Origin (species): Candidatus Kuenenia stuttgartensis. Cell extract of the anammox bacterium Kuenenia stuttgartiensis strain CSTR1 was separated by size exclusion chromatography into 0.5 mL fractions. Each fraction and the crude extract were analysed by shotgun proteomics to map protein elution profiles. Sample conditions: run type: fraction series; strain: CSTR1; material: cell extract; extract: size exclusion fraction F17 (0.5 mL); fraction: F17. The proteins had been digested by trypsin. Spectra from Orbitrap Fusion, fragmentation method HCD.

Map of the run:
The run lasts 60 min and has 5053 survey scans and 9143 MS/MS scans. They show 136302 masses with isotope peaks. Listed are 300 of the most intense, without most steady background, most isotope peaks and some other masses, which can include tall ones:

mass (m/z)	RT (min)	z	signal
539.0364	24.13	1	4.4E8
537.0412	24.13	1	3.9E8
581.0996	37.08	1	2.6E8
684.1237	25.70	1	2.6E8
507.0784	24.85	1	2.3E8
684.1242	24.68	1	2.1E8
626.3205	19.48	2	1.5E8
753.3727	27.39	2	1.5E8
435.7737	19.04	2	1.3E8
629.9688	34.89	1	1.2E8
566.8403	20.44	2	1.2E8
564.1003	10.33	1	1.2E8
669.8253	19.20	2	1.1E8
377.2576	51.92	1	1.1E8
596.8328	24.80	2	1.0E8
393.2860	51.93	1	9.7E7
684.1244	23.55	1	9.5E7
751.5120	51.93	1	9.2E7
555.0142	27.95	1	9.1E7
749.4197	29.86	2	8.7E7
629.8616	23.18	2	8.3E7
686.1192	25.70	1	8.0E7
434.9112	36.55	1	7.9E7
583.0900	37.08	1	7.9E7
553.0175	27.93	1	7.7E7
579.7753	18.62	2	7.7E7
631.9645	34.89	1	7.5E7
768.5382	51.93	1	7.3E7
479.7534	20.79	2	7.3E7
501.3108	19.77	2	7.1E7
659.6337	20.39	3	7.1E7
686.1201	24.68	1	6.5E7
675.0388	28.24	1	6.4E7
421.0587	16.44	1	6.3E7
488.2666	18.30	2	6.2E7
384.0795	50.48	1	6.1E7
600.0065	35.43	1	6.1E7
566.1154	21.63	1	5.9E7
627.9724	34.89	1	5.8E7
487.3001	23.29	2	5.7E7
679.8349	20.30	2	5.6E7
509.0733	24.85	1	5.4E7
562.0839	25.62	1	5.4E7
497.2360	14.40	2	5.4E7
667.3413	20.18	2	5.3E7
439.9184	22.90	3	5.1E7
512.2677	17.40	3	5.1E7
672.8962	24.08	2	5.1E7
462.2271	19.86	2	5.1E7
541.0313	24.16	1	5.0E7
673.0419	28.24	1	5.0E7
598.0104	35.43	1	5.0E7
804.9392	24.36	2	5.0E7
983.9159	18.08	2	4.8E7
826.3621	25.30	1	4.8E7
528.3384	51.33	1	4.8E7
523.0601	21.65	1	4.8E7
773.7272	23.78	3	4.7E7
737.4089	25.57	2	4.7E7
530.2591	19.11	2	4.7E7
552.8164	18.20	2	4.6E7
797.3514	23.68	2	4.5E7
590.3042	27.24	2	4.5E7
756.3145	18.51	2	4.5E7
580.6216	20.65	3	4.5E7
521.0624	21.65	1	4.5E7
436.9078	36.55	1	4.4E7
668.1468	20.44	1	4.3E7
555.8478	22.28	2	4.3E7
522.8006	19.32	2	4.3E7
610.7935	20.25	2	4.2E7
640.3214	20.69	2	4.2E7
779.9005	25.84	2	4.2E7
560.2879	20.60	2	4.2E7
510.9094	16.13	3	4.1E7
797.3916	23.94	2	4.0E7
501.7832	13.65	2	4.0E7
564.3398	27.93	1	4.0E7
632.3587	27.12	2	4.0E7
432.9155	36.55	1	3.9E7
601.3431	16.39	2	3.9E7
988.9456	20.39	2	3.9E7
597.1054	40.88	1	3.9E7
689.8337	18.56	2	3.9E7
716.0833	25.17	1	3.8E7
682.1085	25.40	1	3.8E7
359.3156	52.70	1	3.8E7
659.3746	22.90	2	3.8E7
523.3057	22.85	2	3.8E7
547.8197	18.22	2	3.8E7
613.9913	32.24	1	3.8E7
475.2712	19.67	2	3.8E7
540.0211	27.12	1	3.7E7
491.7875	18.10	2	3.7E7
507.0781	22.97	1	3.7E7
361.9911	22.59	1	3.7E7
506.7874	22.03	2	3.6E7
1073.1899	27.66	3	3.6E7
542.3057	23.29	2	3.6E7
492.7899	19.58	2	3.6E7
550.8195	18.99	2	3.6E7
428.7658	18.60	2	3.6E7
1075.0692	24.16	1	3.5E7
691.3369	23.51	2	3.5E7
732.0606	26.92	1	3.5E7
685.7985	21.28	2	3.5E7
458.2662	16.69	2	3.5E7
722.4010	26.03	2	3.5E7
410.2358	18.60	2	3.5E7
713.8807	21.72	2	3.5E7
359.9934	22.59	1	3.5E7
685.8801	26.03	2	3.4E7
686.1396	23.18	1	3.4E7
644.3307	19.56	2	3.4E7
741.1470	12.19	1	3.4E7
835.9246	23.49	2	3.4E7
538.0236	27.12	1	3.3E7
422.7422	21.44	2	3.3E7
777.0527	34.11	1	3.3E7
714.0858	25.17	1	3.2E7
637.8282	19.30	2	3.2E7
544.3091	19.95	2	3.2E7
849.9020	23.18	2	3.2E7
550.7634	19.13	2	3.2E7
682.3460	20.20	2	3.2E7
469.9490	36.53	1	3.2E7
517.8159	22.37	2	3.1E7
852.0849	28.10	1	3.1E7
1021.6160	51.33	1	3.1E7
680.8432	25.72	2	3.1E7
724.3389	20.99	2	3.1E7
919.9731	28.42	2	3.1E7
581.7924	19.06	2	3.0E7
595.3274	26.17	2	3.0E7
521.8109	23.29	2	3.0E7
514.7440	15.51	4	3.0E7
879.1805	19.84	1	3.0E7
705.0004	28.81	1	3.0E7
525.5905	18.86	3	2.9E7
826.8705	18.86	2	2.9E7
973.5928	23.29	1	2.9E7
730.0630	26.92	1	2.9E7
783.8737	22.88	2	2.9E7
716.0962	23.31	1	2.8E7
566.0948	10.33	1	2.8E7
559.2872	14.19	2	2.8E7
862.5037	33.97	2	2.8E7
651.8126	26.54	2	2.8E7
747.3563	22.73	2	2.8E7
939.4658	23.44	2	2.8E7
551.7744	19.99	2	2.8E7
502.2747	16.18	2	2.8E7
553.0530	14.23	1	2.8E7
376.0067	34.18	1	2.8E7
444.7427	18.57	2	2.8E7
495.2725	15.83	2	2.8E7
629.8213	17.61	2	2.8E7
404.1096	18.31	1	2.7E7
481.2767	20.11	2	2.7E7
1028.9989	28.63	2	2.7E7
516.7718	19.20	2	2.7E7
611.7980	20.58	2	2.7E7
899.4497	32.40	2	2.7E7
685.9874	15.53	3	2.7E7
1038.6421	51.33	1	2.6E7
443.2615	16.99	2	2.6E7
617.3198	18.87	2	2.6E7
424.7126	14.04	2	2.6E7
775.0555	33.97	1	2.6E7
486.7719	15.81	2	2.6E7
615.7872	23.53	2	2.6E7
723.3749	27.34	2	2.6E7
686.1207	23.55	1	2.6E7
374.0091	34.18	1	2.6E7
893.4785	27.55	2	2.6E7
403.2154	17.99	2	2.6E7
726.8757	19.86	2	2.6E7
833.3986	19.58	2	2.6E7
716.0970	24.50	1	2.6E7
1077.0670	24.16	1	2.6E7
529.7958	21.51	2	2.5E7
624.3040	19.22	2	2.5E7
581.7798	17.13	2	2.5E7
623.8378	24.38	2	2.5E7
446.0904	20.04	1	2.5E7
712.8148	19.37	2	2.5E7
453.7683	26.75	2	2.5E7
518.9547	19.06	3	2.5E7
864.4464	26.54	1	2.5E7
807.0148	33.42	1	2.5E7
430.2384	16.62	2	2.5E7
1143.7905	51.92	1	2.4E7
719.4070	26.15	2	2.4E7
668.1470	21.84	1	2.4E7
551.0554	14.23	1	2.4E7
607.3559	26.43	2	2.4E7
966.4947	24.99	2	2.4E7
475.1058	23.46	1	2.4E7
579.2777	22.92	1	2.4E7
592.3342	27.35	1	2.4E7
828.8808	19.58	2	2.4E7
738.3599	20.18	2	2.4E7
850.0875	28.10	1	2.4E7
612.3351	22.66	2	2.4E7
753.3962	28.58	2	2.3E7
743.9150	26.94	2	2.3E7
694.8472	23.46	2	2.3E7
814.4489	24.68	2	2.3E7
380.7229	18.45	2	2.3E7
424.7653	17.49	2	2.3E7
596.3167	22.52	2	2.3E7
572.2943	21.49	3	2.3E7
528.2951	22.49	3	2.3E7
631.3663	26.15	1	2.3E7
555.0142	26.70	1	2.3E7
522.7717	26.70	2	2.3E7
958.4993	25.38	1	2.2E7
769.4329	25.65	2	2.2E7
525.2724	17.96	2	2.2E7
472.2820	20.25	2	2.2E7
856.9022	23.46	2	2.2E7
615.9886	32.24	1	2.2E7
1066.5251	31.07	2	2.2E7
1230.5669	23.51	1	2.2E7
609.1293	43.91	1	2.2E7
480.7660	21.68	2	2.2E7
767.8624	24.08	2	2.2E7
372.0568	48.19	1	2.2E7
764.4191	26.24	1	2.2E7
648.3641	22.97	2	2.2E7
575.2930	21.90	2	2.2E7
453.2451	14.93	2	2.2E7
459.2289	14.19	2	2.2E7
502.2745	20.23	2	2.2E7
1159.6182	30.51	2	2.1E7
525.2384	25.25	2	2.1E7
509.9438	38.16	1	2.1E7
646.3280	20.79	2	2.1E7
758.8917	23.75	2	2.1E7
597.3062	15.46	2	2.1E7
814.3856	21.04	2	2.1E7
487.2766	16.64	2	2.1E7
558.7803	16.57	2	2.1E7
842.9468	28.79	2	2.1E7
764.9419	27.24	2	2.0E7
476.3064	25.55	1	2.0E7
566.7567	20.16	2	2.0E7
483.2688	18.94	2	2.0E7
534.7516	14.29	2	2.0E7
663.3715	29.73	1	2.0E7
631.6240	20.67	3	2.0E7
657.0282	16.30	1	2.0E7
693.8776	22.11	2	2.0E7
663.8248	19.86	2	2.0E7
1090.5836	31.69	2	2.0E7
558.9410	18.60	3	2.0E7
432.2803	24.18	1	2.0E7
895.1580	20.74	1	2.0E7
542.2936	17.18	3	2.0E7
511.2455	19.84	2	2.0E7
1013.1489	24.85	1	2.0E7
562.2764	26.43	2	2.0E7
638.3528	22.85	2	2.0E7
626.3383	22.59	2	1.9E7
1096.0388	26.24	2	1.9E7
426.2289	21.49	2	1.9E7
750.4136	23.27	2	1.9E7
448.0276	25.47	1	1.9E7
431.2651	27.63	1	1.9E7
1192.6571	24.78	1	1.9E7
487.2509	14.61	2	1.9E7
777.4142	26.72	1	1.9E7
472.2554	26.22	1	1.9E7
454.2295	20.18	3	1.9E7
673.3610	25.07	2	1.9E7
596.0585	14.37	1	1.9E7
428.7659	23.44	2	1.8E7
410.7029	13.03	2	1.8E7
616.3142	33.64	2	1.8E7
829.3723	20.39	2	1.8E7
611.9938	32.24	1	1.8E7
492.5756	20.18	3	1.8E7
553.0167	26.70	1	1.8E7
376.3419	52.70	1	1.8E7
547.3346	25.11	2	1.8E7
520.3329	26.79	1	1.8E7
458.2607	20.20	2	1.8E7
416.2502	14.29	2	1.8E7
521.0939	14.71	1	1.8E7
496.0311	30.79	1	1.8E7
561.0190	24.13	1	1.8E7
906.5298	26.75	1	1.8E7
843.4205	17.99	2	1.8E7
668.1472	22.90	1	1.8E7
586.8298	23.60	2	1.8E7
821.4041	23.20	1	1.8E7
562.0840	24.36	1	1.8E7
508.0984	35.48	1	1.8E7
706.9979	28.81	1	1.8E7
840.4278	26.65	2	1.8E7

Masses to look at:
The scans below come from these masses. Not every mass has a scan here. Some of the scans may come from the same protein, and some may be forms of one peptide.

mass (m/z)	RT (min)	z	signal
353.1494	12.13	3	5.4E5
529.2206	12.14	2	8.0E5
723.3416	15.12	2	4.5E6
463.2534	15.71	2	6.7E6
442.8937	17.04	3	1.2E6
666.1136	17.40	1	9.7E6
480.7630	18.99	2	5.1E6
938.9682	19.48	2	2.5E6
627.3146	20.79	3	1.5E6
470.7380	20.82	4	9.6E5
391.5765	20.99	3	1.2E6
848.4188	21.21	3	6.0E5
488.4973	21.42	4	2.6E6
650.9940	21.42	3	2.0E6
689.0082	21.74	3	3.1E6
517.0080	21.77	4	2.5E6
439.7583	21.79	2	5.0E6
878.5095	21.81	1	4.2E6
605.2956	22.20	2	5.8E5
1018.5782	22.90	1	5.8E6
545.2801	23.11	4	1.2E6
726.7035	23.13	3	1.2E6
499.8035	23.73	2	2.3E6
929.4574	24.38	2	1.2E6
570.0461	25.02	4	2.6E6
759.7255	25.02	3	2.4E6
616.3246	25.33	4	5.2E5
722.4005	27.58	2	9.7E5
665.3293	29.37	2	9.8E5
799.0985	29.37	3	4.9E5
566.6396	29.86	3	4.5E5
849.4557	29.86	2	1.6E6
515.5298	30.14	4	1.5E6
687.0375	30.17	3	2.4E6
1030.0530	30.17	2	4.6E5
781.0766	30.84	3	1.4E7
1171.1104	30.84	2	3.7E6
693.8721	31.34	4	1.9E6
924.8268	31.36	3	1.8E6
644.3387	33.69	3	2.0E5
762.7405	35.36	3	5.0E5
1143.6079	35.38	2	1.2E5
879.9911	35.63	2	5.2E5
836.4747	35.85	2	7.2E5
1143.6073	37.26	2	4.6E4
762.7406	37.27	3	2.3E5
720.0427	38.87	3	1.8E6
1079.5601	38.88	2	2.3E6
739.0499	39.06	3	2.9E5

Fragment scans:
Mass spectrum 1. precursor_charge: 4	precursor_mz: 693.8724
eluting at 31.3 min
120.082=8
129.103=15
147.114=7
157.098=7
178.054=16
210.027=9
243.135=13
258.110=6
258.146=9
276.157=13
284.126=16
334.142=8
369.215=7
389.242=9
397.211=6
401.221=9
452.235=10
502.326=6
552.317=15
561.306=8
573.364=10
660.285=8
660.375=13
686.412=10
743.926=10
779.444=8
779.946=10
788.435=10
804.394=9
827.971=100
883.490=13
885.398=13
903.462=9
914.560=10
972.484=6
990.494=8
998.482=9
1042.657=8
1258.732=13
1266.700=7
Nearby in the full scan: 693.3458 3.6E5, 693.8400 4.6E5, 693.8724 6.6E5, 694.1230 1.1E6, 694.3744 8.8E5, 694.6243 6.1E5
Assignment: VGFKEVQDSQPADISEKDLLALIEK 99%
From: Bifunctional protein FolD (folD, Q1Q648, Kuenenia stuttgartiensis)
Annotated peaks:
mz,ion
827.971,y15^2+
284.126,int(PAD)
129.103,a2
552.317,y15^3+
660.375,b6
243.135,int(IE)
276.157,y2
1258.732,y11
883.490,y16-NH3^2+
788.435,b7
686.412,y12^2+
914.560,y8
452.235,b8^2+
573.364,y5
743.926,y13^2+
779.946,y14^2+ isotope
389.242,y3
903.462,b8
258.146,y2-H2O
120.082,imm. F
561.306,b5
990.494,b9
1042.657,y9
779.444,y14^2+
147.114,y1
157.098,b2
502.326,y4
397.211,int(PADI)
972.484,b9-H2O

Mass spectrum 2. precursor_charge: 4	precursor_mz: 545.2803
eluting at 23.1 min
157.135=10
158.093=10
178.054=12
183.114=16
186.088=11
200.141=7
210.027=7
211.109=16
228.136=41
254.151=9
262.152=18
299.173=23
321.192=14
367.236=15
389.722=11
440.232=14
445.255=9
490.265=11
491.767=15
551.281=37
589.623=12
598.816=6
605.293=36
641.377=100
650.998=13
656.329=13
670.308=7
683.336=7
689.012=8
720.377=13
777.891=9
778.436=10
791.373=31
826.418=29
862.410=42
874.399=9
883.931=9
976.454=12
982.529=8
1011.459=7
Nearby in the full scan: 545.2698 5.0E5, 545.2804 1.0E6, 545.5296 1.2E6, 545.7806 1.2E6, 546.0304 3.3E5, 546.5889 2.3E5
Assignment: LNAIDPDKDVDGFHPVNVGR 99%
From: Bifunctional protein FolD (folD, Q1Q648, Kuenenia stuttgartiensis)
Annotated peaks:
mz,ion
641.377,y6
228.136,b2
551.281,y15^3+
826.418,y15^2+
299.173,b3
211.109,b2-NH3
491.767,y9^2+
321.192,y6^2+
650.998,y18^3+
656.329,y12^2+
720.377,y13^2+
589.623,y16^3+
186.088,int(NA)
389.722,y7^2+
778.436,y7
158.093,y1-NH3
883.931,y16^2+
445.255,y4
777.891,y14^2+
982.529,y9
689.012,y19^3+
670.308,int(PDKDVD)
200.141,a2
598.816,y11^2+

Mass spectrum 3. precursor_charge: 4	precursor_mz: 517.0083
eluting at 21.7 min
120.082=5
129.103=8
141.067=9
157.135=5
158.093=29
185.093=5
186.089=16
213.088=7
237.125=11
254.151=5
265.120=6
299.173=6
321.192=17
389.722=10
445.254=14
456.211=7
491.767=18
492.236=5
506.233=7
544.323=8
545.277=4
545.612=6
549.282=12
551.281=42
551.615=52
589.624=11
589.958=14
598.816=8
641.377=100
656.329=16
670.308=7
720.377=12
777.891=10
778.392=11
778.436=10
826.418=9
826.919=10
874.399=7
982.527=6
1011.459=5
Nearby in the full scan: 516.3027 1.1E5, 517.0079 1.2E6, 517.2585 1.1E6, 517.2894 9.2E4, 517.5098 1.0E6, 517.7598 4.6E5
Relative to scan 2, this peptide measures about 113.09 Da lighter. The peaks in common include that scan's y9^2+, y11^2+, y12^2+, y13^2+, y14^2+, y15^2+, y15^3+ and y16^3+. Moved by the same mass: scan 2's b3 to 186.089 (b2 here).
Assignment: NAIDPDKDVDGFHPVNVGR 99%
From: Bifunctional protein FolD (folD, Q1Q648, Kuenenia stuttgartiensis)
Annotated peaks:
mz,ion
641.377,y6
551.615,y15^3+ isotope
551.281,y15^3+
158.093,a2
491.767,y9^2+
321.192,y6^2+
186.089,b2
656.329,y12^2+
589.958,y16^3+ isotope
445.254,y4
720.377,y13^2+
549.282,y10^2+
778.392,y14^2+ isotope
589.624,y16^3+
389.722,y7^2+
777.891,y14^2+
778.436,y7
826.919,y15^2+ isotope
826.418,y15^2+
544.323,y5
598.816,y11^2+
213.088,int(DP)
456.211,int(DPDK)
670.308,int(PDKDVD)
982.527,y9
299.173,b3
120.082,imm. F
185.093,int(DP-CO)

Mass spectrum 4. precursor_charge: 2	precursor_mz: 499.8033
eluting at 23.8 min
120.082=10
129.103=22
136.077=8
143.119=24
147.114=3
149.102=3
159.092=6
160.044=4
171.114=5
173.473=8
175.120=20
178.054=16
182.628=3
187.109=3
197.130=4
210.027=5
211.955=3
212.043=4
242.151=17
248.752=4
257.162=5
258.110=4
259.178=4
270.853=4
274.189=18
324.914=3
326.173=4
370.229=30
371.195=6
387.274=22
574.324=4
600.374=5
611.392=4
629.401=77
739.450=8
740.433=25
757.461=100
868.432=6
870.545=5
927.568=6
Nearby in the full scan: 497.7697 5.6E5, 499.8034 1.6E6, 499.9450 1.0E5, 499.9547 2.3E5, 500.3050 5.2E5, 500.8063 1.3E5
Assignment: AGIQELIVR 99%
From: Bifunctional protein FolD (folD, Q1Q648, Kuenenia stuttgartiensis)
Annotated peaks:
mz,ion
757.461,y6
629.401,y5
370.229,y6-H2O^2+
740.433,y6-NH3
143.119,int(GI-CO)
387.274,y3
175.120,y1
274.189,y2
242.151,b3
739.450,y6-H2O
371.195,int(IQE)
927.568,y8
870.545,y7
171.114,int(GI)
257.162,y2-NH3
258.110,int(QE)
611.392,y5-H2O

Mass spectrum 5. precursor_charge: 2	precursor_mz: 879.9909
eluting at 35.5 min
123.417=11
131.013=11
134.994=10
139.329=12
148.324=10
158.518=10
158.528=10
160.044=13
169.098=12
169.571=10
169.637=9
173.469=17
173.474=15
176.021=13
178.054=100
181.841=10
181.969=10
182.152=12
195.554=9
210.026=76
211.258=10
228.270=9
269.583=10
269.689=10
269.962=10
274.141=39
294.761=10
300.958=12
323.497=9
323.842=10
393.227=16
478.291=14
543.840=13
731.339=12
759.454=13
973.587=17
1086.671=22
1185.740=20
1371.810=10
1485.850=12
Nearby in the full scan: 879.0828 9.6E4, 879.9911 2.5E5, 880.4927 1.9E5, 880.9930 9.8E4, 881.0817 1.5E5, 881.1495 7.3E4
Assignment: HGVVPGLVTILVGENPAS 90%
From: Bifunctional protein FolD (folD, Q1Q648, Kuenenia stuttgartiensis)
Annotated peaks:
mz,ion
274.141,y3
1086.671,b11
1185.740,b12
973.587,b10
393.227,b4
478.291,b10-H2O^2+
759.454,b8
543.840,b11^2+
1485.850,b15
1371.810,b14

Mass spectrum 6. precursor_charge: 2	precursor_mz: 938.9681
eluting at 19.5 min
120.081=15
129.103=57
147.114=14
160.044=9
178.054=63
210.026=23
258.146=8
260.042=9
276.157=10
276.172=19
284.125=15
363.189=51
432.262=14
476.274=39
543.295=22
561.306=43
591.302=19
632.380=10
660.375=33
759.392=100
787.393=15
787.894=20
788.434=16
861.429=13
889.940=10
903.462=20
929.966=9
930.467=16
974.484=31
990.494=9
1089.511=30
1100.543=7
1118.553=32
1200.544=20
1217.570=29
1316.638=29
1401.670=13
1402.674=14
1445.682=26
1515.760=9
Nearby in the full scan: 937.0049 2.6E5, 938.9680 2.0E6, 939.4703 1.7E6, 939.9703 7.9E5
Compared with scan 1, this peptide measures about 895.54 Da lighter. The peaks in common include that scan's b5, b6, b7, b8, b9, y1 and y2. Moved by the same mass: that scan's y11 to 363.189 (y3 here).
Assignment: VGFKEVQDSQPADISEK 99%
From: Bifunctional protein FolD (folD, Q1Q648, Kuenenia stuttgartiensis)
Annotated peaks:
mz,ion
759.392,y7
129.103,a2
363.189,y3
561.306,b5
476.274,y4
660.375,b6
1118.553,b10
974.484,y9
1089.511,y10
1217.570,y11
1316.638,y12
1445.682,y13
543.295,b5-H2O
903.462,b8
1200.544,y11-NH3
787.894,y14^2+ isotope
276.172,a3
591.302,y5
930.467,parent-NH3^2+
788.434,b7
120.081,imm. F
284.125,int(PAD)
787.393,y14^2+
432.262,b4
1402.674,b13 isotope
147.114,y1
1401.670,b13
276.157,y2
632.380,a6
990.494,b9
929.966,parent-H2O^2+
258.146,y2-H2O
1100.543,b10-H2O

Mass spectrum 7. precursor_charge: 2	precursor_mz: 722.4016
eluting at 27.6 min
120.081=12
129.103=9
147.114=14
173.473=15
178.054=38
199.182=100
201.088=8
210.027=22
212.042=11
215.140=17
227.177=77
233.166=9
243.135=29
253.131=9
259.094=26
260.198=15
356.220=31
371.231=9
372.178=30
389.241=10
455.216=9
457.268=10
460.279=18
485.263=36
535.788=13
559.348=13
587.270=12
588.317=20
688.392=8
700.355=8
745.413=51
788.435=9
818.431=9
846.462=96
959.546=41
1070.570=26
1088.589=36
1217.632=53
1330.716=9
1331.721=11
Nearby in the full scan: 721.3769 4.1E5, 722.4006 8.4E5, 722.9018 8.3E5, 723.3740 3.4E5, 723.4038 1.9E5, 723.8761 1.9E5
Assignment: ILEEITGEVAEIK 99%
From: Bifunctional protein FolD (folD, Q1Q648, Kuenenia stuttgartiensis)
Annotated peaks:
mz,ion
199.182,a2
846.462,y8
227.177,b2
1217.632,y11
745.413,y7
959.546,y9
485.263,b4
1088.589,y10
356.220,b3
372.178,int(LEE)
243.135,int(LE)
1070.570,y10-H2O
259.094,int(EE)
460.279,y4
215.140,int(IT)
260.198,y2
147.114,y1
559.348,y5
535.788,y10-H2O^2+
1331.721,y12 isotope
389.241,y3
457.268,a4
129.103,y1-H2O
371.231,y3-H2O
1330.716,y12
688.392,y6
201.088,int(AE)

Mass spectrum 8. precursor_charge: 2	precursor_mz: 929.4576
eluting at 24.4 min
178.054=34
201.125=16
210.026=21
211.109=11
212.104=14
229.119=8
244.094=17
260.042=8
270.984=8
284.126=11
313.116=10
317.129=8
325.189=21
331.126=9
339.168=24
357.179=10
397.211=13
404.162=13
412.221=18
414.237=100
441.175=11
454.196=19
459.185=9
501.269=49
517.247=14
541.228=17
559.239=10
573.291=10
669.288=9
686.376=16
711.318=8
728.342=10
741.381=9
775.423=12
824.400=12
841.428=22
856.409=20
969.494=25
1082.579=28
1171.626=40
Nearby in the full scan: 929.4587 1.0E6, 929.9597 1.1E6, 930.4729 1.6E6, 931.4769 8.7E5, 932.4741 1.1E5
Assignment: EVQDSQPADISEKDLLA 90%
From: Bifunctional protein FolD (folD, Q1Q648, Kuenenia stuttgartiensis)
Annotated peaks:
mz,ion
1171.626,y11
339.168,b3-H2O
454.196,b4-H2O
541.228,b5-H2O
201.125,a2
397.211,int(PADI)
775.423,y7
284.126,int(PAD)
211.109,b2-H2O
559.239,b5
313.116,int(QDS-H2O)
357.179,b3
459.185,int(QDSQ)
331.126,int(QDS)
669.288,b6-H2O
229.119,b2

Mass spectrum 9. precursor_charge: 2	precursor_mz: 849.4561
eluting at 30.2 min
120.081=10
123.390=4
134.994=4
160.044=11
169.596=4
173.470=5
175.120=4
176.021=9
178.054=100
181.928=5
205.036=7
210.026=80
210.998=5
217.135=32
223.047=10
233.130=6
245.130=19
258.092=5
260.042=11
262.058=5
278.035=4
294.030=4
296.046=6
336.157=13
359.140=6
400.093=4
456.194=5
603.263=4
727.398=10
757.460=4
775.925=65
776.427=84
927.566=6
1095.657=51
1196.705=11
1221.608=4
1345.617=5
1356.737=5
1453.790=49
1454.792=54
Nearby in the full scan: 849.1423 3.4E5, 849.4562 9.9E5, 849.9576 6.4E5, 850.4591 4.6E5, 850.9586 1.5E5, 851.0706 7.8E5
Relative to scan 4, the neutral mass is about 699.31 Da heavier. Recurring here: that scan's y1, y6 and y8.
Assignment: FPPC(+57.02)TPAGIQELIVR 99%
From: Bifunctional protein FolD (folD, Q1Q648, Kuenenia stuttgartiensis)
Annotated peaks:
mz,ion
776.427,y14^2+ isotope
775.925,y14^2+
1454.792,y13 isotope
1095.657,y10
1453.790,y13
217.135,a2
245.130,b2
1196.705,y11
727.398,y13^2+
120.081,imm. F
359.140,int(PC(+57.02)T)
927.566,y8
1356.737,y12
456.194,int(PPC(+57.02)T)
175.120,y1
603.263,b5
757.460,y6

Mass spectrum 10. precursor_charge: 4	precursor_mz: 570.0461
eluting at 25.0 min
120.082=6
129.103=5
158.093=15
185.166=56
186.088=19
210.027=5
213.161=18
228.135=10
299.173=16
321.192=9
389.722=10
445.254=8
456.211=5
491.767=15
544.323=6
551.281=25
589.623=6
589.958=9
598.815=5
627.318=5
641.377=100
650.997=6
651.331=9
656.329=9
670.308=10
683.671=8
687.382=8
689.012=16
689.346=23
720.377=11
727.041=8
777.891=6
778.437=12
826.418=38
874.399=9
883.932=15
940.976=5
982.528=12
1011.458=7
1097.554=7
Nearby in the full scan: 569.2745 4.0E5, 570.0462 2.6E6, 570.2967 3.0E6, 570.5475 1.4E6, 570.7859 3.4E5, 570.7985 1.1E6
Compared with scan 2, the neutral mass is about 99.06 Da heavier. Shared peaks include scan 2's y13^2+, y14^2+, y15^2+, y15^3+, y16^2+, y16^3+, y18^3+ and y19^3+.
Assignment: VLNAIDPDKDVDGFHPVNVGR 99%
From: Bifunctional protein FolD (folD, Q1Q648, Kuenenia stuttgartiensis)
Annotated peaks:
mz,ion
641.377,y6
185.166,a2
826.418,y15^2+
551.281,y15^3+
689.346,y19^3+ isotope
186.088,int(NA)
213.161,b2
689.012,y19^3+
299.173,int(LNA)
491.767,y9^2+
883.932,y16^2+
158.093,y1-NH3
982.528,y9
778.437,y7
720.377,y13^2+
389.722,y7^2+
228.135,int(LN)
670.308,int(PDKDVD)
589.958,y16^3+ isotope
656.329,y12^2+
321.192,y6^2+
651.331,y18^3+ isotope
445.254,y4
1097.554,y10
120.082,imm. F
650.997,y18^3+
589.623,y16^3+
777.891,y14^2+
544.323,y5
456.211,int(DPDK)
598.815,y11^2+
627.318,y17^3+

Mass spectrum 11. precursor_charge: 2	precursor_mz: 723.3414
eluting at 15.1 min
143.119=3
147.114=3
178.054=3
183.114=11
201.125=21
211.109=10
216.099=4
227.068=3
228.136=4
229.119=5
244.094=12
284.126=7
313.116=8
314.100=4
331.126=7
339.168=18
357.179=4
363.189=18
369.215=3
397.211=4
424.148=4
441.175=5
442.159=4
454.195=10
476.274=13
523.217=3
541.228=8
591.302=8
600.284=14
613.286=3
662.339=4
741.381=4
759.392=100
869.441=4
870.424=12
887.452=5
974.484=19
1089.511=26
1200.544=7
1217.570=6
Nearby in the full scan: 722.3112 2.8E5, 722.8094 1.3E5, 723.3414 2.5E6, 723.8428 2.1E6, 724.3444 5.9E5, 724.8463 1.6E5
Against scan 8, this peptide measures about 412.23 Da lighter. The peaks in common include that scan's b2 and b3. Shifted by that mass: scan 8's y7 to 363.189 (y3 here), y11 to 759.392 (y7 here).
Assignment: EVQDSQPADISEK 99%
From: Bifunctional protein FolD (folD, Q1Q648, Kuenenia stuttgartiensis)
Annotated peaks:
mz,ion
759.392,y7
1089.511,y10
201.125,a2
974.484,y9
339.168,b3-H2O
363.189,y3
600.284,y11-H2O^2+
476.274,y4
244.094,int(QD)
870.424,y8-NH3
211.109,b2-H2O
454.195,b4-H2O
313.116,int(QDS-H2O)
591.302,y5
541.228,b5-H2O
331.126,int(QDS)
1200.544,y11-NH3
284.126,int(PAD)
1217.570,y11
887.452,y8
229.119,b2
869.441,y8-H2O
741.381,y7-H2O
357.179,b3
662.339,y6
397.211,int(PADI)
216.099,int(SQ)
228.136,int(VQ)
147.114,y1
613.286,int(PADISE)

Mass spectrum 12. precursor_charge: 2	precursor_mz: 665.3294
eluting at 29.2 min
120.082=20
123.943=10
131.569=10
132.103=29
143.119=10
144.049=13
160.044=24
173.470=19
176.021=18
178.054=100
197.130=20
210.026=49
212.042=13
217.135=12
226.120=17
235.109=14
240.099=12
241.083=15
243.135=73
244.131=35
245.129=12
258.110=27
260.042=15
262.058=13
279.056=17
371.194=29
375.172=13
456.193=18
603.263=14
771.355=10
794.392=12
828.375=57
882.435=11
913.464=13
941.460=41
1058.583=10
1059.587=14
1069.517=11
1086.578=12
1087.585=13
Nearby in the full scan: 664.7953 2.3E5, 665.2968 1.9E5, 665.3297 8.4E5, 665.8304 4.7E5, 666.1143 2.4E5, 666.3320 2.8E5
Assignment: FPPC(+57.02)TPAGIQEL 99%
From: Bifunctional protein FolD (folD, Q1Q648, Kuenenia stuttgartiensis)
Annotated peaks:
mz,ion
243.135,y2-H2O
828.375,b8
941.460,b9
371.194,y3-H2O
132.103,y1
120.082,imm. F
456.193,int(PPC(+57.02)T)
226.120,int(PAG)
603.263,b5
913.464,a9
217.135,a2
245.129,b2
1069.517,b10
771.355,b7

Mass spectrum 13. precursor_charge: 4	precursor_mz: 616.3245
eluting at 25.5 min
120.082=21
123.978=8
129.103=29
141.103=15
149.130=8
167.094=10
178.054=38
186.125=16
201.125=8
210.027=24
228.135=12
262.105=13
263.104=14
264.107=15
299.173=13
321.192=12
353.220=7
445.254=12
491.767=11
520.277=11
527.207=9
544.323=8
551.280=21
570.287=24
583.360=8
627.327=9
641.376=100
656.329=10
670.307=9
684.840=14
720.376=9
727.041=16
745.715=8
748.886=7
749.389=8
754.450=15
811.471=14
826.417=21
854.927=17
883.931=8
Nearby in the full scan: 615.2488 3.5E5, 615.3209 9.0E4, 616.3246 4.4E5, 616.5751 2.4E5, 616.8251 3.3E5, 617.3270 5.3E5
Assignment: (+57.02)-KVLNAIDPDKDVDGFHPVNVGR 20%; KVLNAIDPDKDVDGFH(+57.02)PVNVGR 10%; K(+57.02)VLNAIDPDKDVDGFHPVNVGR 10%; anything else 60%
These differ only in where the modification sits.
From: Bifunctional protein FolD (folD, Q1Q648, Kuenenia stuttgartiensis), if the peptide is right
Annotated peaks for the leading candidate:
mz,ion
641.376,y6
826.417,y15^2+
551.280,y15^3+
120.082,imm. F
186.125,b1
811.471,b7
299.173,int(LNA)
445.254,y4
228.135,int(LN)
321.192,y6^2+
491.767,y9^2+
656.329,y12^2+
720.376,y13^2+
670.307,int(PDKDVD)
583.360,b5
883.931,y16^2+
544.323,y5

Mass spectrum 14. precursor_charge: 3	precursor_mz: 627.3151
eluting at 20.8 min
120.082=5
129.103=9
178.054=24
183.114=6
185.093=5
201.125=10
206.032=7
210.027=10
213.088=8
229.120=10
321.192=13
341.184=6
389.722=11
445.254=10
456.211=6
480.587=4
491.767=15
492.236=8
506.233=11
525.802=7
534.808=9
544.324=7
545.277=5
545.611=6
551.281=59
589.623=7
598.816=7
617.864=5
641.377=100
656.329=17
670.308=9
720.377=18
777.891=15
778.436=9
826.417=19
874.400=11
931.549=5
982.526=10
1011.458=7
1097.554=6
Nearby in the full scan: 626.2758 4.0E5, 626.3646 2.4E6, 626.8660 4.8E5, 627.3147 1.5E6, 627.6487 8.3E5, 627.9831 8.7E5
Compared with scan 3, the neutral mass is about 185.08 Da lighter. The peaks in common include scan 3's y9, y9^2+, y11^2+, y12^2+, y13^2+, y14^2+, y15^2+ and y16^3+.
Assignment: IDPDKDVDGFHPVNVGR 99%
From: Bifunctional protein FolD (folD, Q1Q648, Kuenenia stuttgartiensis)
Annotated peaks:
mz,ion
641.377,y6
551.281,b5-H2O
826.417,y15^2+
720.377,y13^2+
656.329,y12^2+
777.891,y14^2+
491.767,y9^2+
321.192,y6^2+
389.722,y7^2+
201.125,a2
445.254,y4
229.120,b2
982.526,y9
778.436,y7
670.308,int(PDKDVD)
213.088,int(DP)
598.816,y11^2+
589.623,y16^3+
544.324,y5
456.211,int(DPDK)
1097.554,y10
341.184,int(PDK)
185.093,int(DP-CO)
120.082,imm. F

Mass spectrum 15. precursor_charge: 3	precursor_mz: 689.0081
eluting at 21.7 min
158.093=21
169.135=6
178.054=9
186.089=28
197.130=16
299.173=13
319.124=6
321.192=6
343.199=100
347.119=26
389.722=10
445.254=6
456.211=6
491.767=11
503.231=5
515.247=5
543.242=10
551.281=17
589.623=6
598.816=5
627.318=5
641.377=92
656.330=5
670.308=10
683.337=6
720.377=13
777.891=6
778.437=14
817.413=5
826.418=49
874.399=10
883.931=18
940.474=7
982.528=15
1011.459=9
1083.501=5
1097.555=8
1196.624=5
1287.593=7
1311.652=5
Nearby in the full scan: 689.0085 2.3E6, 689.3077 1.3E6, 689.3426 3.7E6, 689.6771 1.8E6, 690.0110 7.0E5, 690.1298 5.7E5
The same neutral mass as scan 3, at another charge and at about the same time. The peaks in common include scan 3's y9, y9^2+, y11^2+, y12^2+, y13^2+, y14^2+, y15^2+ and y16^3+.
Assignment: NAIDPDKDVDGFHPVNVGR 99%
From: Bifunctional protein FolD (folD, Q1Q648, Kuenenia stuttgartiensis)
Annotated peaks:
mz,ion
343.199,int(KDV)
641.377,y6
826.418,y15^2+
186.089,b2
158.093,a2
883.931,y16^2+
197.130,int(PV)
982.528,y9
778.437,y7
720.377,y13^2+
299.173,b3
491.767,y9^2+
389.722,y7^2+
670.308,int(PDKDVD)
1097.555,y10
1287.593,b12
940.474,y17^2+
445.254,y4
169.135,int(PV-CO)
777.891,y14^2+
321.192,y6^2+
683.337,parent-NH3^3+
589.623,y16^3+
456.211,int(DPDK)
1083.501,b10
1311.652,y12
627.318,y17^3+
598.816,y11^2+
656.330,y12^2+
817.413,y15-H2O^2+
1196.624,y11

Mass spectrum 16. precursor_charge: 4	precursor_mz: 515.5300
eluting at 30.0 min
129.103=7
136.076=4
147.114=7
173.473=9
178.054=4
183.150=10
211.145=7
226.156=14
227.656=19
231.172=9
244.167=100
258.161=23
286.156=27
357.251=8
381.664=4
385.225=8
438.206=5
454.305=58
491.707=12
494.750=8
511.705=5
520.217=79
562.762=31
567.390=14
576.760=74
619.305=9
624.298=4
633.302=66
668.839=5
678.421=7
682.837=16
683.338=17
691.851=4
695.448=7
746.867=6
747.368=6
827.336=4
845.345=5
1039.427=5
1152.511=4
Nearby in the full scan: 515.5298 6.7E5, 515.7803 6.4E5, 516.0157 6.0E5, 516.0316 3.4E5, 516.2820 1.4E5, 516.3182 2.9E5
Assignment: YNHDDSIHGILVQLPLPK 99%
From: Bifunctional protein FolD (folD, Q1Q648, Kuenenia stuttgartiensis)
Annotated peaks:
mz,ion
244.167,y2
520.217,b9^2+
576.760,b10^2+
633.302,b11^2+
454.305,y4
227.656,y4^2+
683.338,b12^2+ isotope
682.837,b12^2+
567.390,y5
226.156,y2-H2O
491.707,b8^2+
183.150,int(LP-CO)
357.251,y3
211.145,int(LP)
147.114,y1
129.103,y1-H2O
695.448,y6
678.421,y6-NH3
747.368,b13^2+ isotope
746.867,b13^2+
511.705,b9-NH3^2+
845.345,b7
1039.427,b9
624.298,b11-H2O^2+
827.336,b7-H2O
1152.511,b10
136.076,imm. Y

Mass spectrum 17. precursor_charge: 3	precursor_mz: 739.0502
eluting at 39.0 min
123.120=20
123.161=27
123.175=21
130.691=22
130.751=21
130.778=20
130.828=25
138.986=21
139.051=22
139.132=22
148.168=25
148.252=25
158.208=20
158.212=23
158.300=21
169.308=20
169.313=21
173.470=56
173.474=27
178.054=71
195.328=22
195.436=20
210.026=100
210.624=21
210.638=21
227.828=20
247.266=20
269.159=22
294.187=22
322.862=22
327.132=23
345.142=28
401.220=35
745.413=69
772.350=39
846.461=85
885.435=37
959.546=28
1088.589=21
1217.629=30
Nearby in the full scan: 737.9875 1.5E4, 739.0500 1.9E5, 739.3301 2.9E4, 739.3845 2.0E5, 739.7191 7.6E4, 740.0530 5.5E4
Assignment: (+57.02)-GTEIGEQILEEITGEVAEIK 35%; anything else 65%
From: Bifunctional protein FolD (folD, Q1Q648, Kuenenia stuttgartiensis), if the peptide is right
Annotated peaks:
mz,ion
846.461,y8
745.413,y7
772.350,b7
885.435,b8
1217.629,y11
345.142,b3
959.546,y9
327.132,b3-H2O
1088.589,y10

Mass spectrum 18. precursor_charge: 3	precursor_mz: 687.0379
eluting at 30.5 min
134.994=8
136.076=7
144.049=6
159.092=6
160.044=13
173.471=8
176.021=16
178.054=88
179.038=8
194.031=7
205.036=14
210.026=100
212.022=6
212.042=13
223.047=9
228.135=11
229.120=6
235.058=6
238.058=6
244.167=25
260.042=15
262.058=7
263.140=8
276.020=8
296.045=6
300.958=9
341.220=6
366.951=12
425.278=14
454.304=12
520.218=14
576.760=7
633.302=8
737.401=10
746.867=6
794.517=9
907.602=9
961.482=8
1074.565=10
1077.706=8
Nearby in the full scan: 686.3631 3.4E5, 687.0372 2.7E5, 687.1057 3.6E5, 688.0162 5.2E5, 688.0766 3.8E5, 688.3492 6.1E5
The same neutral mass as scan 16, at another charge. The peaks in common include scan 16's b9^2+, b10^2+, b11^2+, b13^2+, y2 and y4.
Assignment: YNHDDSIHGILVQLPLPK 90%
From: Bifunctional protein FolD (folD, Q1Q648, Kuenenia stuttgartiensis)
Annotated peaks:
mz,ion
244.167,y2
520.218,b9^2+
454.304,y4
794.517,y7
907.602,y8
1077.706,y10
633.302,b11^2+
136.076,imm. Y
576.760,b10^2+
746.867,b13^2+

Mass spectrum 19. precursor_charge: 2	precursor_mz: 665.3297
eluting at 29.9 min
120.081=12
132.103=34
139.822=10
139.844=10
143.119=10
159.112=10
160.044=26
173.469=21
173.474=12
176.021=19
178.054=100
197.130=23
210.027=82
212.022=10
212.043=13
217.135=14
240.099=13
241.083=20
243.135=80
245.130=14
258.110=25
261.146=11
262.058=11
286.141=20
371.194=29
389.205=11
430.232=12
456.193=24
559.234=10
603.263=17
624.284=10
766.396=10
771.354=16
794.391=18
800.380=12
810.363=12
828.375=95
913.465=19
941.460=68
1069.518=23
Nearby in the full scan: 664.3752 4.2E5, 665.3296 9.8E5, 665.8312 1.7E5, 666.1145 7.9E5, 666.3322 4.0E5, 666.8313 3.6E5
The same precursor as scan 12. Shared peaks include that scan's b2, b5, b7, b8, b9, b10 and y1.
Assignment: FPPC(+57.02)TPAGIQEL 99%
From: Bifunctional protein FolD (folD, Q1Q648, Kuenenia stuttgartiensis)
Annotated peaks:
mz,ion
828.375,b8
243.135,y2-H2O
941.460,b9
132.103,y1
371.194,y3-H2O
258.110,int(QE)
456.193,int(PPC(+57.02)T)
1069.518,b10
913.465,a9
603.263,b5
771.354,b7
245.130,b2
217.135,a2
240.099,int(QE-H2O)
810.363,b8-H2O
120.081,imm. F
800.380,a8
261.146,y2
389.205,y3
624.284,int(PPC(+57.02)TPA)

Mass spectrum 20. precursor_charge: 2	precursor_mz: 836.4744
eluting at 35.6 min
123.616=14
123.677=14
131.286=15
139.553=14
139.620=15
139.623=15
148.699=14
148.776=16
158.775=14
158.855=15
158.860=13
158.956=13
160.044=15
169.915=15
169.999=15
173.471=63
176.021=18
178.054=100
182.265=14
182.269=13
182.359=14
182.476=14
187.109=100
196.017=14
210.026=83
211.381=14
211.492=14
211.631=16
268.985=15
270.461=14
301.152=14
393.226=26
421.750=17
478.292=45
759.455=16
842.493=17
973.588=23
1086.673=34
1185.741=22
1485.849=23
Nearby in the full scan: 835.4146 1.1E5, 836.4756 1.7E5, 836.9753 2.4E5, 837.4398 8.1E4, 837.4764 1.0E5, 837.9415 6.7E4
Relative to scan 5, the neutral mass is about 87.03 Da lighter. Shared peaks include scan 5's b4, b8, b10, b11, b12 and b15. Shifted by that mass: scan 5's y3 to 187.109 (y2 here).
Assignment: HGVVPGLVTILVGENPA 90%
From: Bifunctional protein FolD (folD, Q1Q648, Kuenenia stuttgartiensis)
Annotated peaks:
mz,ion
187.109,y2
478.292,b10-H2O^2+
1086.673,b11
393.226,b4
973.588,b10
1485.849,b15
1185.741,b12
421.750,b9-H2O^2+
842.493,b9-H2O
759.455,b8
301.152,y3

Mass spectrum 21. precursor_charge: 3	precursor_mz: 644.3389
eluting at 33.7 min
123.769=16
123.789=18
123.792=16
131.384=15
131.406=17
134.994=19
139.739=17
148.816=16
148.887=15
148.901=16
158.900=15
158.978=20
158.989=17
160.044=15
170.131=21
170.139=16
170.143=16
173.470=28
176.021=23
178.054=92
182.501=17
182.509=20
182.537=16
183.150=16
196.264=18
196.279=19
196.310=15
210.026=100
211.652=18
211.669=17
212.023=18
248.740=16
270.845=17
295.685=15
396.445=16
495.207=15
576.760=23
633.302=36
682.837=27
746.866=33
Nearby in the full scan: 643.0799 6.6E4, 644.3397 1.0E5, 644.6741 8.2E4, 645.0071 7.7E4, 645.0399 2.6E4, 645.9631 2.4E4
Compared with scan 16, this peptide measures about 128.10 Da lighter. The peaks in common include scan 16's b10^2+, b11^2+, b12^2+ and b13^2+.
Assignment: YNHDDSIHGILVQLPLP 60%; anything else 40%
From: Bifunctional protein FolD (folD, Q1Q648, Kuenenia stuttgartiensis), if the peptide is right
Annotated peaks:
mz,ion
633.302,b11^2+
746.866,b13^2+
682.837,b12^2+
576.760,b10^2+

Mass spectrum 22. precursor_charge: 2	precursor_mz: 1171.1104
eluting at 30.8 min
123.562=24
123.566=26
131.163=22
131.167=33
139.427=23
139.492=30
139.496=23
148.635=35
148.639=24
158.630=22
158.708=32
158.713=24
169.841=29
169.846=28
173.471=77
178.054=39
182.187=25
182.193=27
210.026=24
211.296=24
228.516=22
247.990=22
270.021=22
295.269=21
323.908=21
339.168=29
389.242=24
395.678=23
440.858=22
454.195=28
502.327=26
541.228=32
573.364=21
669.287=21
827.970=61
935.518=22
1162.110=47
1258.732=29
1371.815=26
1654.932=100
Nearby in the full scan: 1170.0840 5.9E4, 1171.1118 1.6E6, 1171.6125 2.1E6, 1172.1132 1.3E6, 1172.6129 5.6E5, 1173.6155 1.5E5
Compared with scan 1, this peptide measures about 431.25 Da lighter. The peaks in common include that scan's y3, y4, y5, y11 and y15^2+.
Assignment: EVQDSQPADISEKDLLALIEK 90%
From: Bifunctional protein FolD (folD, Q1Q648, Kuenenia stuttgartiensis)
Annotated peaks:
mz,ion
1654.932,y15
827.970,y15^2+
1162.110,parent-H2O^2+
541.228,b5-H2O
1258.732,y11
339.168,b3-H2O
454.195,b4-H2O
502.327,y4
1371.815,y12
389.242,y3
935.518,y17^2+
573.364,y5
669.287,b6-H2O

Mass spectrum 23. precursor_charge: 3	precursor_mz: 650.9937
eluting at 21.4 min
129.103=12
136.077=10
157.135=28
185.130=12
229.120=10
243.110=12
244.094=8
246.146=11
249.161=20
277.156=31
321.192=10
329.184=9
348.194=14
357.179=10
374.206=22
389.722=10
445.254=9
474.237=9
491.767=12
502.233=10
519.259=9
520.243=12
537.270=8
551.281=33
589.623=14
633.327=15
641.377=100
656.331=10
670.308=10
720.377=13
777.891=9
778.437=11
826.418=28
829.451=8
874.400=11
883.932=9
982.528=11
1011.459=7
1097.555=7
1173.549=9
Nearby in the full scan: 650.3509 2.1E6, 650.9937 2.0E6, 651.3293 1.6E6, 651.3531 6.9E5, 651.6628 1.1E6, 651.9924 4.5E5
Compared with scan 14, this peptide measures about 71.04 Da heavier. Recurring here: scan 14's y9, y9^2+, y10, y12^2+, y13^2+, y14^2+, y15^2+ and y16^3+.
Assignment: AIDPDKDVDGFHPVNVGR 99%
From: Bifunctional protein FolD (folD, Q1Q648, Kuenenia stuttgartiensis)
Annotated peaks:
mz,ion
641.377,y6
551.281,y15^3+
157.135,a2
826.418,y15^2+
589.623,y16^3+
720.377,y13^2+
491.767,y9^2+
185.130,b2
982.528,y9
778.437,y7
229.120,int(ID)
656.331,y12^2+
670.308,int(PDKDVD)
321.192,y6^2+
389.722,y7^2+
777.891,y14^2+
1173.549,b11
883.932,y16^2+
445.254,y4
1097.555,y10

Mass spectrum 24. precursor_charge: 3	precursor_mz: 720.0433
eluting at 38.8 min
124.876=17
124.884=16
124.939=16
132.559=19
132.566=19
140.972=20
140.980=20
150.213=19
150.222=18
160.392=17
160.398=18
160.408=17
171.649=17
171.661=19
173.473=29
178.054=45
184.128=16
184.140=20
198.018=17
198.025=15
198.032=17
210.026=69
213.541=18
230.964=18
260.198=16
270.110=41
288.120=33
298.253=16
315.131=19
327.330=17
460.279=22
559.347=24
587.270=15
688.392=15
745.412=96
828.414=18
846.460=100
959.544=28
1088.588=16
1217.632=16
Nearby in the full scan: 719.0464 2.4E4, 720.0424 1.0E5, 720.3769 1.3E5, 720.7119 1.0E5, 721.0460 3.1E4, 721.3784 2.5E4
Relative to scan 7, this peptide measures about 714.32 Da heavier. Recurring here: that scan's y4, y5, y6, y7, y8, y9, y10 and y11.
Assignment: GTEIGEQILEEITGEVAEIK 99%
From: Bifunctional protein FolD (folD, Q1Q648, Kuenenia stuttgartiensis)
Annotated peaks:
mz,ion
846.460,y8
745.412,y7
270.110,b3-H2O
288.120,b3
959.544,y9
559.347,y5
460.279,y4
315.131,int(GEQ)
828.414,b8
1217.632,y11
260.198,y2
1088.588,y10
688.392,y6
587.270,b6

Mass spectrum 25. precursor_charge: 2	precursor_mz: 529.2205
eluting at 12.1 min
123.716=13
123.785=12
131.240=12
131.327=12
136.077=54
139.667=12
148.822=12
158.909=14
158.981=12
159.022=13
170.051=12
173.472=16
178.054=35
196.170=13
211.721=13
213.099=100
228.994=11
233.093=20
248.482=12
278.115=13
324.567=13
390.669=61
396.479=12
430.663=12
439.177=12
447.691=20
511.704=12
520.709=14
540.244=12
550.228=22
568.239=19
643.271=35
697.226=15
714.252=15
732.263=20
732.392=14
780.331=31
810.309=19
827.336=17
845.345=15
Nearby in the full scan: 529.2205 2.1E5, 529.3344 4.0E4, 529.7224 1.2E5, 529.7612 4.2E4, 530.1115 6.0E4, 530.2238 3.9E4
Assignment: YNHDDSIHG 99%
From: Bifunctional protein FolD (folD, Q1Q648, Kuenenia stuttgartiensis)
Annotated peaks:
mz,ion
213.099,y2
390.669,y7^2+
136.077,imm. Y
643.271,y6
780.331,y7
732.263,b6
447.691,y8^2+
827.336,b7-H2O
845.345,b7
714.252,b6-H2O
520.709,parent-NH3^2+
278.115,b2
439.177,y8-NH3^2+

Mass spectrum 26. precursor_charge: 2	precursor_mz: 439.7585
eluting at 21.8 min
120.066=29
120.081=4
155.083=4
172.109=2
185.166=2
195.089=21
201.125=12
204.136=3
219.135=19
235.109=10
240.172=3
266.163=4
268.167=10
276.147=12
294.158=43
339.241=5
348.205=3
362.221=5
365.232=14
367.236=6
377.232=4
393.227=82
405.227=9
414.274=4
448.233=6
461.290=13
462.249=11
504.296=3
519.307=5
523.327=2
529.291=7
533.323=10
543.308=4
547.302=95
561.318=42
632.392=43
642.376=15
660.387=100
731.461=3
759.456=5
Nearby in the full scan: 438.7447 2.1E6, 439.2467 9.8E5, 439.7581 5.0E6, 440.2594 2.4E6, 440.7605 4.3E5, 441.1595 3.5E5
Assignment: HGVVPGLVT 99%
From: Bifunctional protein FolD (folD, Q1Q648, Kuenenia stuttgartiensis)
Annotated peaks:
mz,ion
660.387,b7
547.302,b6
393.227,b4
294.158,b3
632.392,a7
120.066,y1
195.089,b2
219.135,y2
642.376,b7-H2O
365.232,a4
276.147,b3-H2O
201.125,y2-H2O
268.167,int(PGL)
529.291,b6-H2O
367.236,int(VPGL)
759.456,b8
519.307,a6
155.083,int(PG)
266.163,a3
731.461,a8

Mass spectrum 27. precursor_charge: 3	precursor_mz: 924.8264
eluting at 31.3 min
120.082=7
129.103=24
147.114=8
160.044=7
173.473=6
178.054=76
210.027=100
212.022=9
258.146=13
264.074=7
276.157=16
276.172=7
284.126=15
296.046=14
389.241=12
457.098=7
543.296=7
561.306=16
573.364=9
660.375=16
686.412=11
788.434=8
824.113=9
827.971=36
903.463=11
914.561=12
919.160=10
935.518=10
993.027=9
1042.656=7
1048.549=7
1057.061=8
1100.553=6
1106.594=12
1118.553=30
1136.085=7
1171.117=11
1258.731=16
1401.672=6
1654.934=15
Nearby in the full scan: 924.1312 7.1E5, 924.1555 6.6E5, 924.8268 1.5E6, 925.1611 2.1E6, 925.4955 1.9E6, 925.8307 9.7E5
Same neutral mass as scan 1, in a different charge state and at about the same time. Recurring here: that scan's y2, y3, y5, y8, y9, y11, y12^2+ and y15^2+.
Assignment: VGFKEVQDSQPADISEKDLLALIEK 99%
From: Bifunctional protein FolD (folD, Q1Q648, Kuenenia stuttgartiensis)
Annotated peaks:
mz,ion
827.971,y15^2+
1118.553,b10
129.103,a2
1258.731,y11
660.375,b6
276.157,y2
561.306,b5
1654.934,y15
284.126,int(PAD)
258.146,y2-H2O
914.561,y8
389.241,y3
1106.594,y20^2+
686.412,y12^2+
903.463,b8
1171.117,y21^2+
935.518,y17^2+
919.160,parent-NH3^3+
993.027,y18^2+
573.364,y5
788.434,b7
147.114,y1
1057.061,y19^2+
543.296,b5-H2O
1042.656,y9
1048.549,y19-NH3^2+
1136.085,b21^2+
276.172,a3
120.082,imm. F
1401.672,b13

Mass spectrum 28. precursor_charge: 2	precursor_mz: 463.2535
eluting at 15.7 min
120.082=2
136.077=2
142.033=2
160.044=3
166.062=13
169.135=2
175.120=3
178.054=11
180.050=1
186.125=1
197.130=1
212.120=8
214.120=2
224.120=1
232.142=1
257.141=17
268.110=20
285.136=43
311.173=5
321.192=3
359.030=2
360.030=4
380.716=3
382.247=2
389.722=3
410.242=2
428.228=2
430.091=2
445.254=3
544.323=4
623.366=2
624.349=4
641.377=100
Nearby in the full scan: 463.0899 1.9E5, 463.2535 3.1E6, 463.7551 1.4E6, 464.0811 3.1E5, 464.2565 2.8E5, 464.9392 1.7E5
Relative to scan 14, this peptide measures about 954.43 Da lighter. The peaks in common include scan 14's y4, y5, y6, y6^2+ and y7^2+.
Assignment: FHPVNVGR 99%
From: Bifunctional protein FolD (folD, Q1Q648, Kuenenia stuttgartiensis)
Annotated peaks:
mz,ion
641.377,y6
285.136,b2
257.141,a2
311.173,int(PVN)
624.349,y6-NH3
544.323,y5
445.254,y4
175.120,y1
389.722,y7^2+
321.192,y6^2+
169.135,int(PV-CO)
410.242,int(PVNV)
120.082,imm. F
428.228,y4-NH3
214.120,int(VN)
197.130,int(PV)
232.142,y2
186.125,int(VN-CO)

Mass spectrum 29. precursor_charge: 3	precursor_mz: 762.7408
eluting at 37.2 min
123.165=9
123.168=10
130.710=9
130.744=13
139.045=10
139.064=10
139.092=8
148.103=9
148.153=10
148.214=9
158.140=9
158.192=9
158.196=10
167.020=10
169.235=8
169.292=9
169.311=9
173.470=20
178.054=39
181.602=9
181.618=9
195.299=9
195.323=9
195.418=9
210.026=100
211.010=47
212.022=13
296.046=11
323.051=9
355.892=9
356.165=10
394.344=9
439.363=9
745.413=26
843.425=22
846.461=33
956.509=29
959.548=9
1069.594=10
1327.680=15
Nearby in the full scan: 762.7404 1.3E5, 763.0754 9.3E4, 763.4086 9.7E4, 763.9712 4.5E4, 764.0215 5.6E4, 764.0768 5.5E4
Relative to scan 24, this peptide measures about 128.09 Da heavier. Shared peaks include that scan's y7, y8 and y9. Moved by the same mass: scan 24's b8 to 956.509 (b9 here).
Assignment: KGTEIGEQILEEITGEVAEIK 90%
From: Bifunctional protein FolD (folD, Q1Q648, Kuenenia stuttgartiensis)
Annotated peaks:
mz,ion
846.461,y8
956.509,b9
745.413,y7
843.425,b8
1327.680,b12
1069.594,b10
959.548,y9

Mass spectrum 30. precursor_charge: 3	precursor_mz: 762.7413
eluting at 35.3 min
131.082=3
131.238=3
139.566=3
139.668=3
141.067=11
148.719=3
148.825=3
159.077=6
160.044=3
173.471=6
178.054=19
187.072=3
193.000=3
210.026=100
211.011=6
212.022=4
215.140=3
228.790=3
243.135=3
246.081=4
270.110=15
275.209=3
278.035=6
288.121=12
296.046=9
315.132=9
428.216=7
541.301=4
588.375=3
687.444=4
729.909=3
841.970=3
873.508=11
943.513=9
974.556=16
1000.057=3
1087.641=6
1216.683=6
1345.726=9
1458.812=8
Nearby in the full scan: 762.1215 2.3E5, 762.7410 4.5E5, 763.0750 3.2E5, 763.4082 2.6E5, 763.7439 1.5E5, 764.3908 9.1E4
Against scan 24, the neutral mass is about 128.09 Da heavier. The peaks in common include that scan's b3. Moved by the same mass: that scan's y4 to 588.375 (y5 here), y5 to 687.444 (y6 here), y7 to 873.508 (y8 here), y8 to 974.556 (y9 here), y9 to 1087.641 (y10 here).
Assignment: GTEIGEQILEEITGEVAEIKK 99%
From: Bifunctional protein FolD (folD, Q1Q648, Kuenenia stuttgartiensis)
Annotated peaks:
mz,ion
974.556,y9
270.110,b3-H2O
288.121,b3
873.508,y8
141.067,b2-H2O
1345.726,y12
315.132,int(GEQ)
943.513,y17^2+
1458.812,y13
428.216,int(IGEQ)
1216.683,y11
1087.641,y10
159.077,b2
687.444,y6
588.375,y5
1000.057,y18^2+
729.909,y13^2+
131.082,a2
275.209,y2
841.970,y15-NH3^2+

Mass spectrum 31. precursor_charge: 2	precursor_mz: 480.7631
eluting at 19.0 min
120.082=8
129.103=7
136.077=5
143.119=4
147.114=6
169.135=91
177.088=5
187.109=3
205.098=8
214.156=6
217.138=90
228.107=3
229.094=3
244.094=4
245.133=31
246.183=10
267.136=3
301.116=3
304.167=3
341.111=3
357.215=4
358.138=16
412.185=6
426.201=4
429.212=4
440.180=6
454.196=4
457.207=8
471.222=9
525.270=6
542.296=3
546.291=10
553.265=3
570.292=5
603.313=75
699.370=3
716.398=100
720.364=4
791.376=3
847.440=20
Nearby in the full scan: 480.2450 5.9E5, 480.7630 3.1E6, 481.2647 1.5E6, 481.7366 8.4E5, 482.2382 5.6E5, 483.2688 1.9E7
Assignment: LMIGGNEVK 99%
From: Bifunctional protein FolD (folD, Q1Q648, Kuenenia stuttgartiensis)
Annotated peaks:
mz,ion
716.398,y7
217.138,a2
603.313,y6
245.133,b2
847.440,y8
358.138,int(GGNE)
546.291,y5
246.183,y2
129.103,y1-H2O
147.114,y1
244.094,int(NE)
357.215,y3-H2O
301.116,int(GNE)
229.094,int(GGN)
699.370,y7-NH3

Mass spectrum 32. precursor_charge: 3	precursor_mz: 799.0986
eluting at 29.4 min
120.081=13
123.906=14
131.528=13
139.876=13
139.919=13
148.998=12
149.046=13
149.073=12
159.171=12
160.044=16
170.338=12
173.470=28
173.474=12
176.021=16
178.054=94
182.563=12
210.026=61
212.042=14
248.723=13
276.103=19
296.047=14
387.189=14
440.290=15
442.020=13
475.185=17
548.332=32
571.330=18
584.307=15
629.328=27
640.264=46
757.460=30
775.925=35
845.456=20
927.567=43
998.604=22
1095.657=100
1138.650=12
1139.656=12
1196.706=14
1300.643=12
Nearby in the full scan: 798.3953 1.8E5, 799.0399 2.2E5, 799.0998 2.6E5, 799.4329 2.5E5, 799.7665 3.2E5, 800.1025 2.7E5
Against scan 9, the neutral mass is about 697.38 Da heavier. The peaks in common include that scan's y6, y8, y10, y11 and y14^2+. Shifted by that mass: scan 9's b5 to 1300.643 (b12 here).
Assignment: IGGNEVKFPPC(+57.02)TPAGIQELIVR 90%
From: Bifunctional protein FolD (folD, Q1Q648, Kuenenia stuttgartiensis)
Annotated peaks:
mz,ion
1095.657,y10
927.567,y8
775.925,y14^2+
548.332,y10^2+
757.460,y6
998.604,y9
845.456,b8
1196.706,y11
120.081,imm. F
1300.643,b12

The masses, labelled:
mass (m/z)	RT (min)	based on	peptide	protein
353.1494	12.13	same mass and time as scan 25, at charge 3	YNHDDSIHG	folD
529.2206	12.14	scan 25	YNHDDSIHG	folD
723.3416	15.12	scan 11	EVQDSQPADISEK	folD
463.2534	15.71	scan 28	FHPVNVGR	folD
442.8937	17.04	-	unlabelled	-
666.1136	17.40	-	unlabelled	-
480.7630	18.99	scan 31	LMIGGNEVK	folD
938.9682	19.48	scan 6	VGFKEVQDSQPADISEK	folD
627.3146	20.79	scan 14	IDPDKDVDGFHPVNVGR	folD
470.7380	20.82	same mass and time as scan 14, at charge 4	IDPDKDVDGFHPVNVGR	folD
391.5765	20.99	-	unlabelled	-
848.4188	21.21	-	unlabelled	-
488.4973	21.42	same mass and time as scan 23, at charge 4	AIDPDKDVDGFHPVNVGR	folD
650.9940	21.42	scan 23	AIDPDKDVDGFHPVNVGR	folD
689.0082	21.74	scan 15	NAIDPDKDVDGFHPVNVGR	folD
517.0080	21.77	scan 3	NAIDPDKDVDGFHPVNVGR	folD
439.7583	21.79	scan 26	HGVVPGLVT	folD
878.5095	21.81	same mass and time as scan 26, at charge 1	HGVVPGLVT	folD
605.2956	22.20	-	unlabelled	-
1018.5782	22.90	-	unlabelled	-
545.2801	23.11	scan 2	LNAIDPDKDVDGFHPVNVGR	folD
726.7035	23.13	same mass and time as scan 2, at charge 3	LNAIDPDKDVDGFHPVNVGR	folD
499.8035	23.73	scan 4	AGIQELIVR	folD
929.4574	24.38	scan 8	EVQDSQPADISEKDLLA	folD
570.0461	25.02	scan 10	VLNAIDPDKDVDGFHPVNVGR	folD
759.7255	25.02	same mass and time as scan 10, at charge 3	VLNAIDPDKDVDGFHPVNVGR	folD
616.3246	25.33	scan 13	(+57.02)-KVLNAIDPDKDVDGFHPVNVGR (only a guess)	folD, if the peptide is right
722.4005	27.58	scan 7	ILEEITGEVAEIK	folD
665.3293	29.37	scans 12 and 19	FPPC(+57.02)TPAGIQEL	folD
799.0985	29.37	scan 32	IGGNEVKFPPC(+57.02)TPAGIQELIVR	folD
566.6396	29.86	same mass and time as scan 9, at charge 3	FPPC(+57.02)TPAGIQELIVR	folD
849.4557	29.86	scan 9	FPPC(+57.02)TPAGIQELIVR	folD
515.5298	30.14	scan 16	YNHDDSIHGILVQLPLPK	folD
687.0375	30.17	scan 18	YNHDDSIHGILVQLPLPK	folD
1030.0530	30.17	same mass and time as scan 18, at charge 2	YNHDDSIHGILVQLPLPK	folD
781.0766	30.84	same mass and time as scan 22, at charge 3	EVQDSQPADISEKDLLALIEK	folD
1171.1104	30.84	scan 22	EVQDSQPADISEKDLLALIEK	folD
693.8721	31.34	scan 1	VGFKEVQDSQPADISEKDLLALIEK	folD
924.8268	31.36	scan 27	VGFKEVQDSQPADISEKDLLALIEK	folD
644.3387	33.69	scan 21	YNHDDSIHGILVQLPLP (uncertain)	folD, if the peptide is right
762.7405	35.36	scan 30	GTEIGEQILEEITGEVAEIKK	folD
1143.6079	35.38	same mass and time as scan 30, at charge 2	GTEIGEQILEEITGEVAEIKK	folD
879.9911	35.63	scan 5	HGVVPGLVTILVGENPAS	folD
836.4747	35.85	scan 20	HGVVPGLVTILVGENPA	folD
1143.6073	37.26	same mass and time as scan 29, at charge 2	KGTEIGEQILEEITGEVAEIK	folD
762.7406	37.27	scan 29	KGTEIGEQILEEITGEVAEIK	folD
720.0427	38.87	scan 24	GTEIGEQILEEITGEVAEIK	folD
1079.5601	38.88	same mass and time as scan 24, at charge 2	GTEIGEQILEEITGEVAEIK	folD
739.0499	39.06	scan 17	(+57.02)-GTEIGEQILEEITGEVAEIK (only a guess)	folD, if the peptide is right

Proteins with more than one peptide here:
- Scans 1, 2, 3, 4, 5, 6, 7, 8, 9, 10, 11, 12, 14, 15, 16, 18, 19, 20, 22, 23, 24, 25, 26, 27, 28, 29, 30, 31 and 32: 25 peptides of Bifunctional protein FolD (folD, Q1Q648, Kuenenia stuttgartiensis). These scans cover residues 7-28, 30-47, 61-103 and 110-154 of its 303 residues. Scans 13, 17 and 21 may belong here too.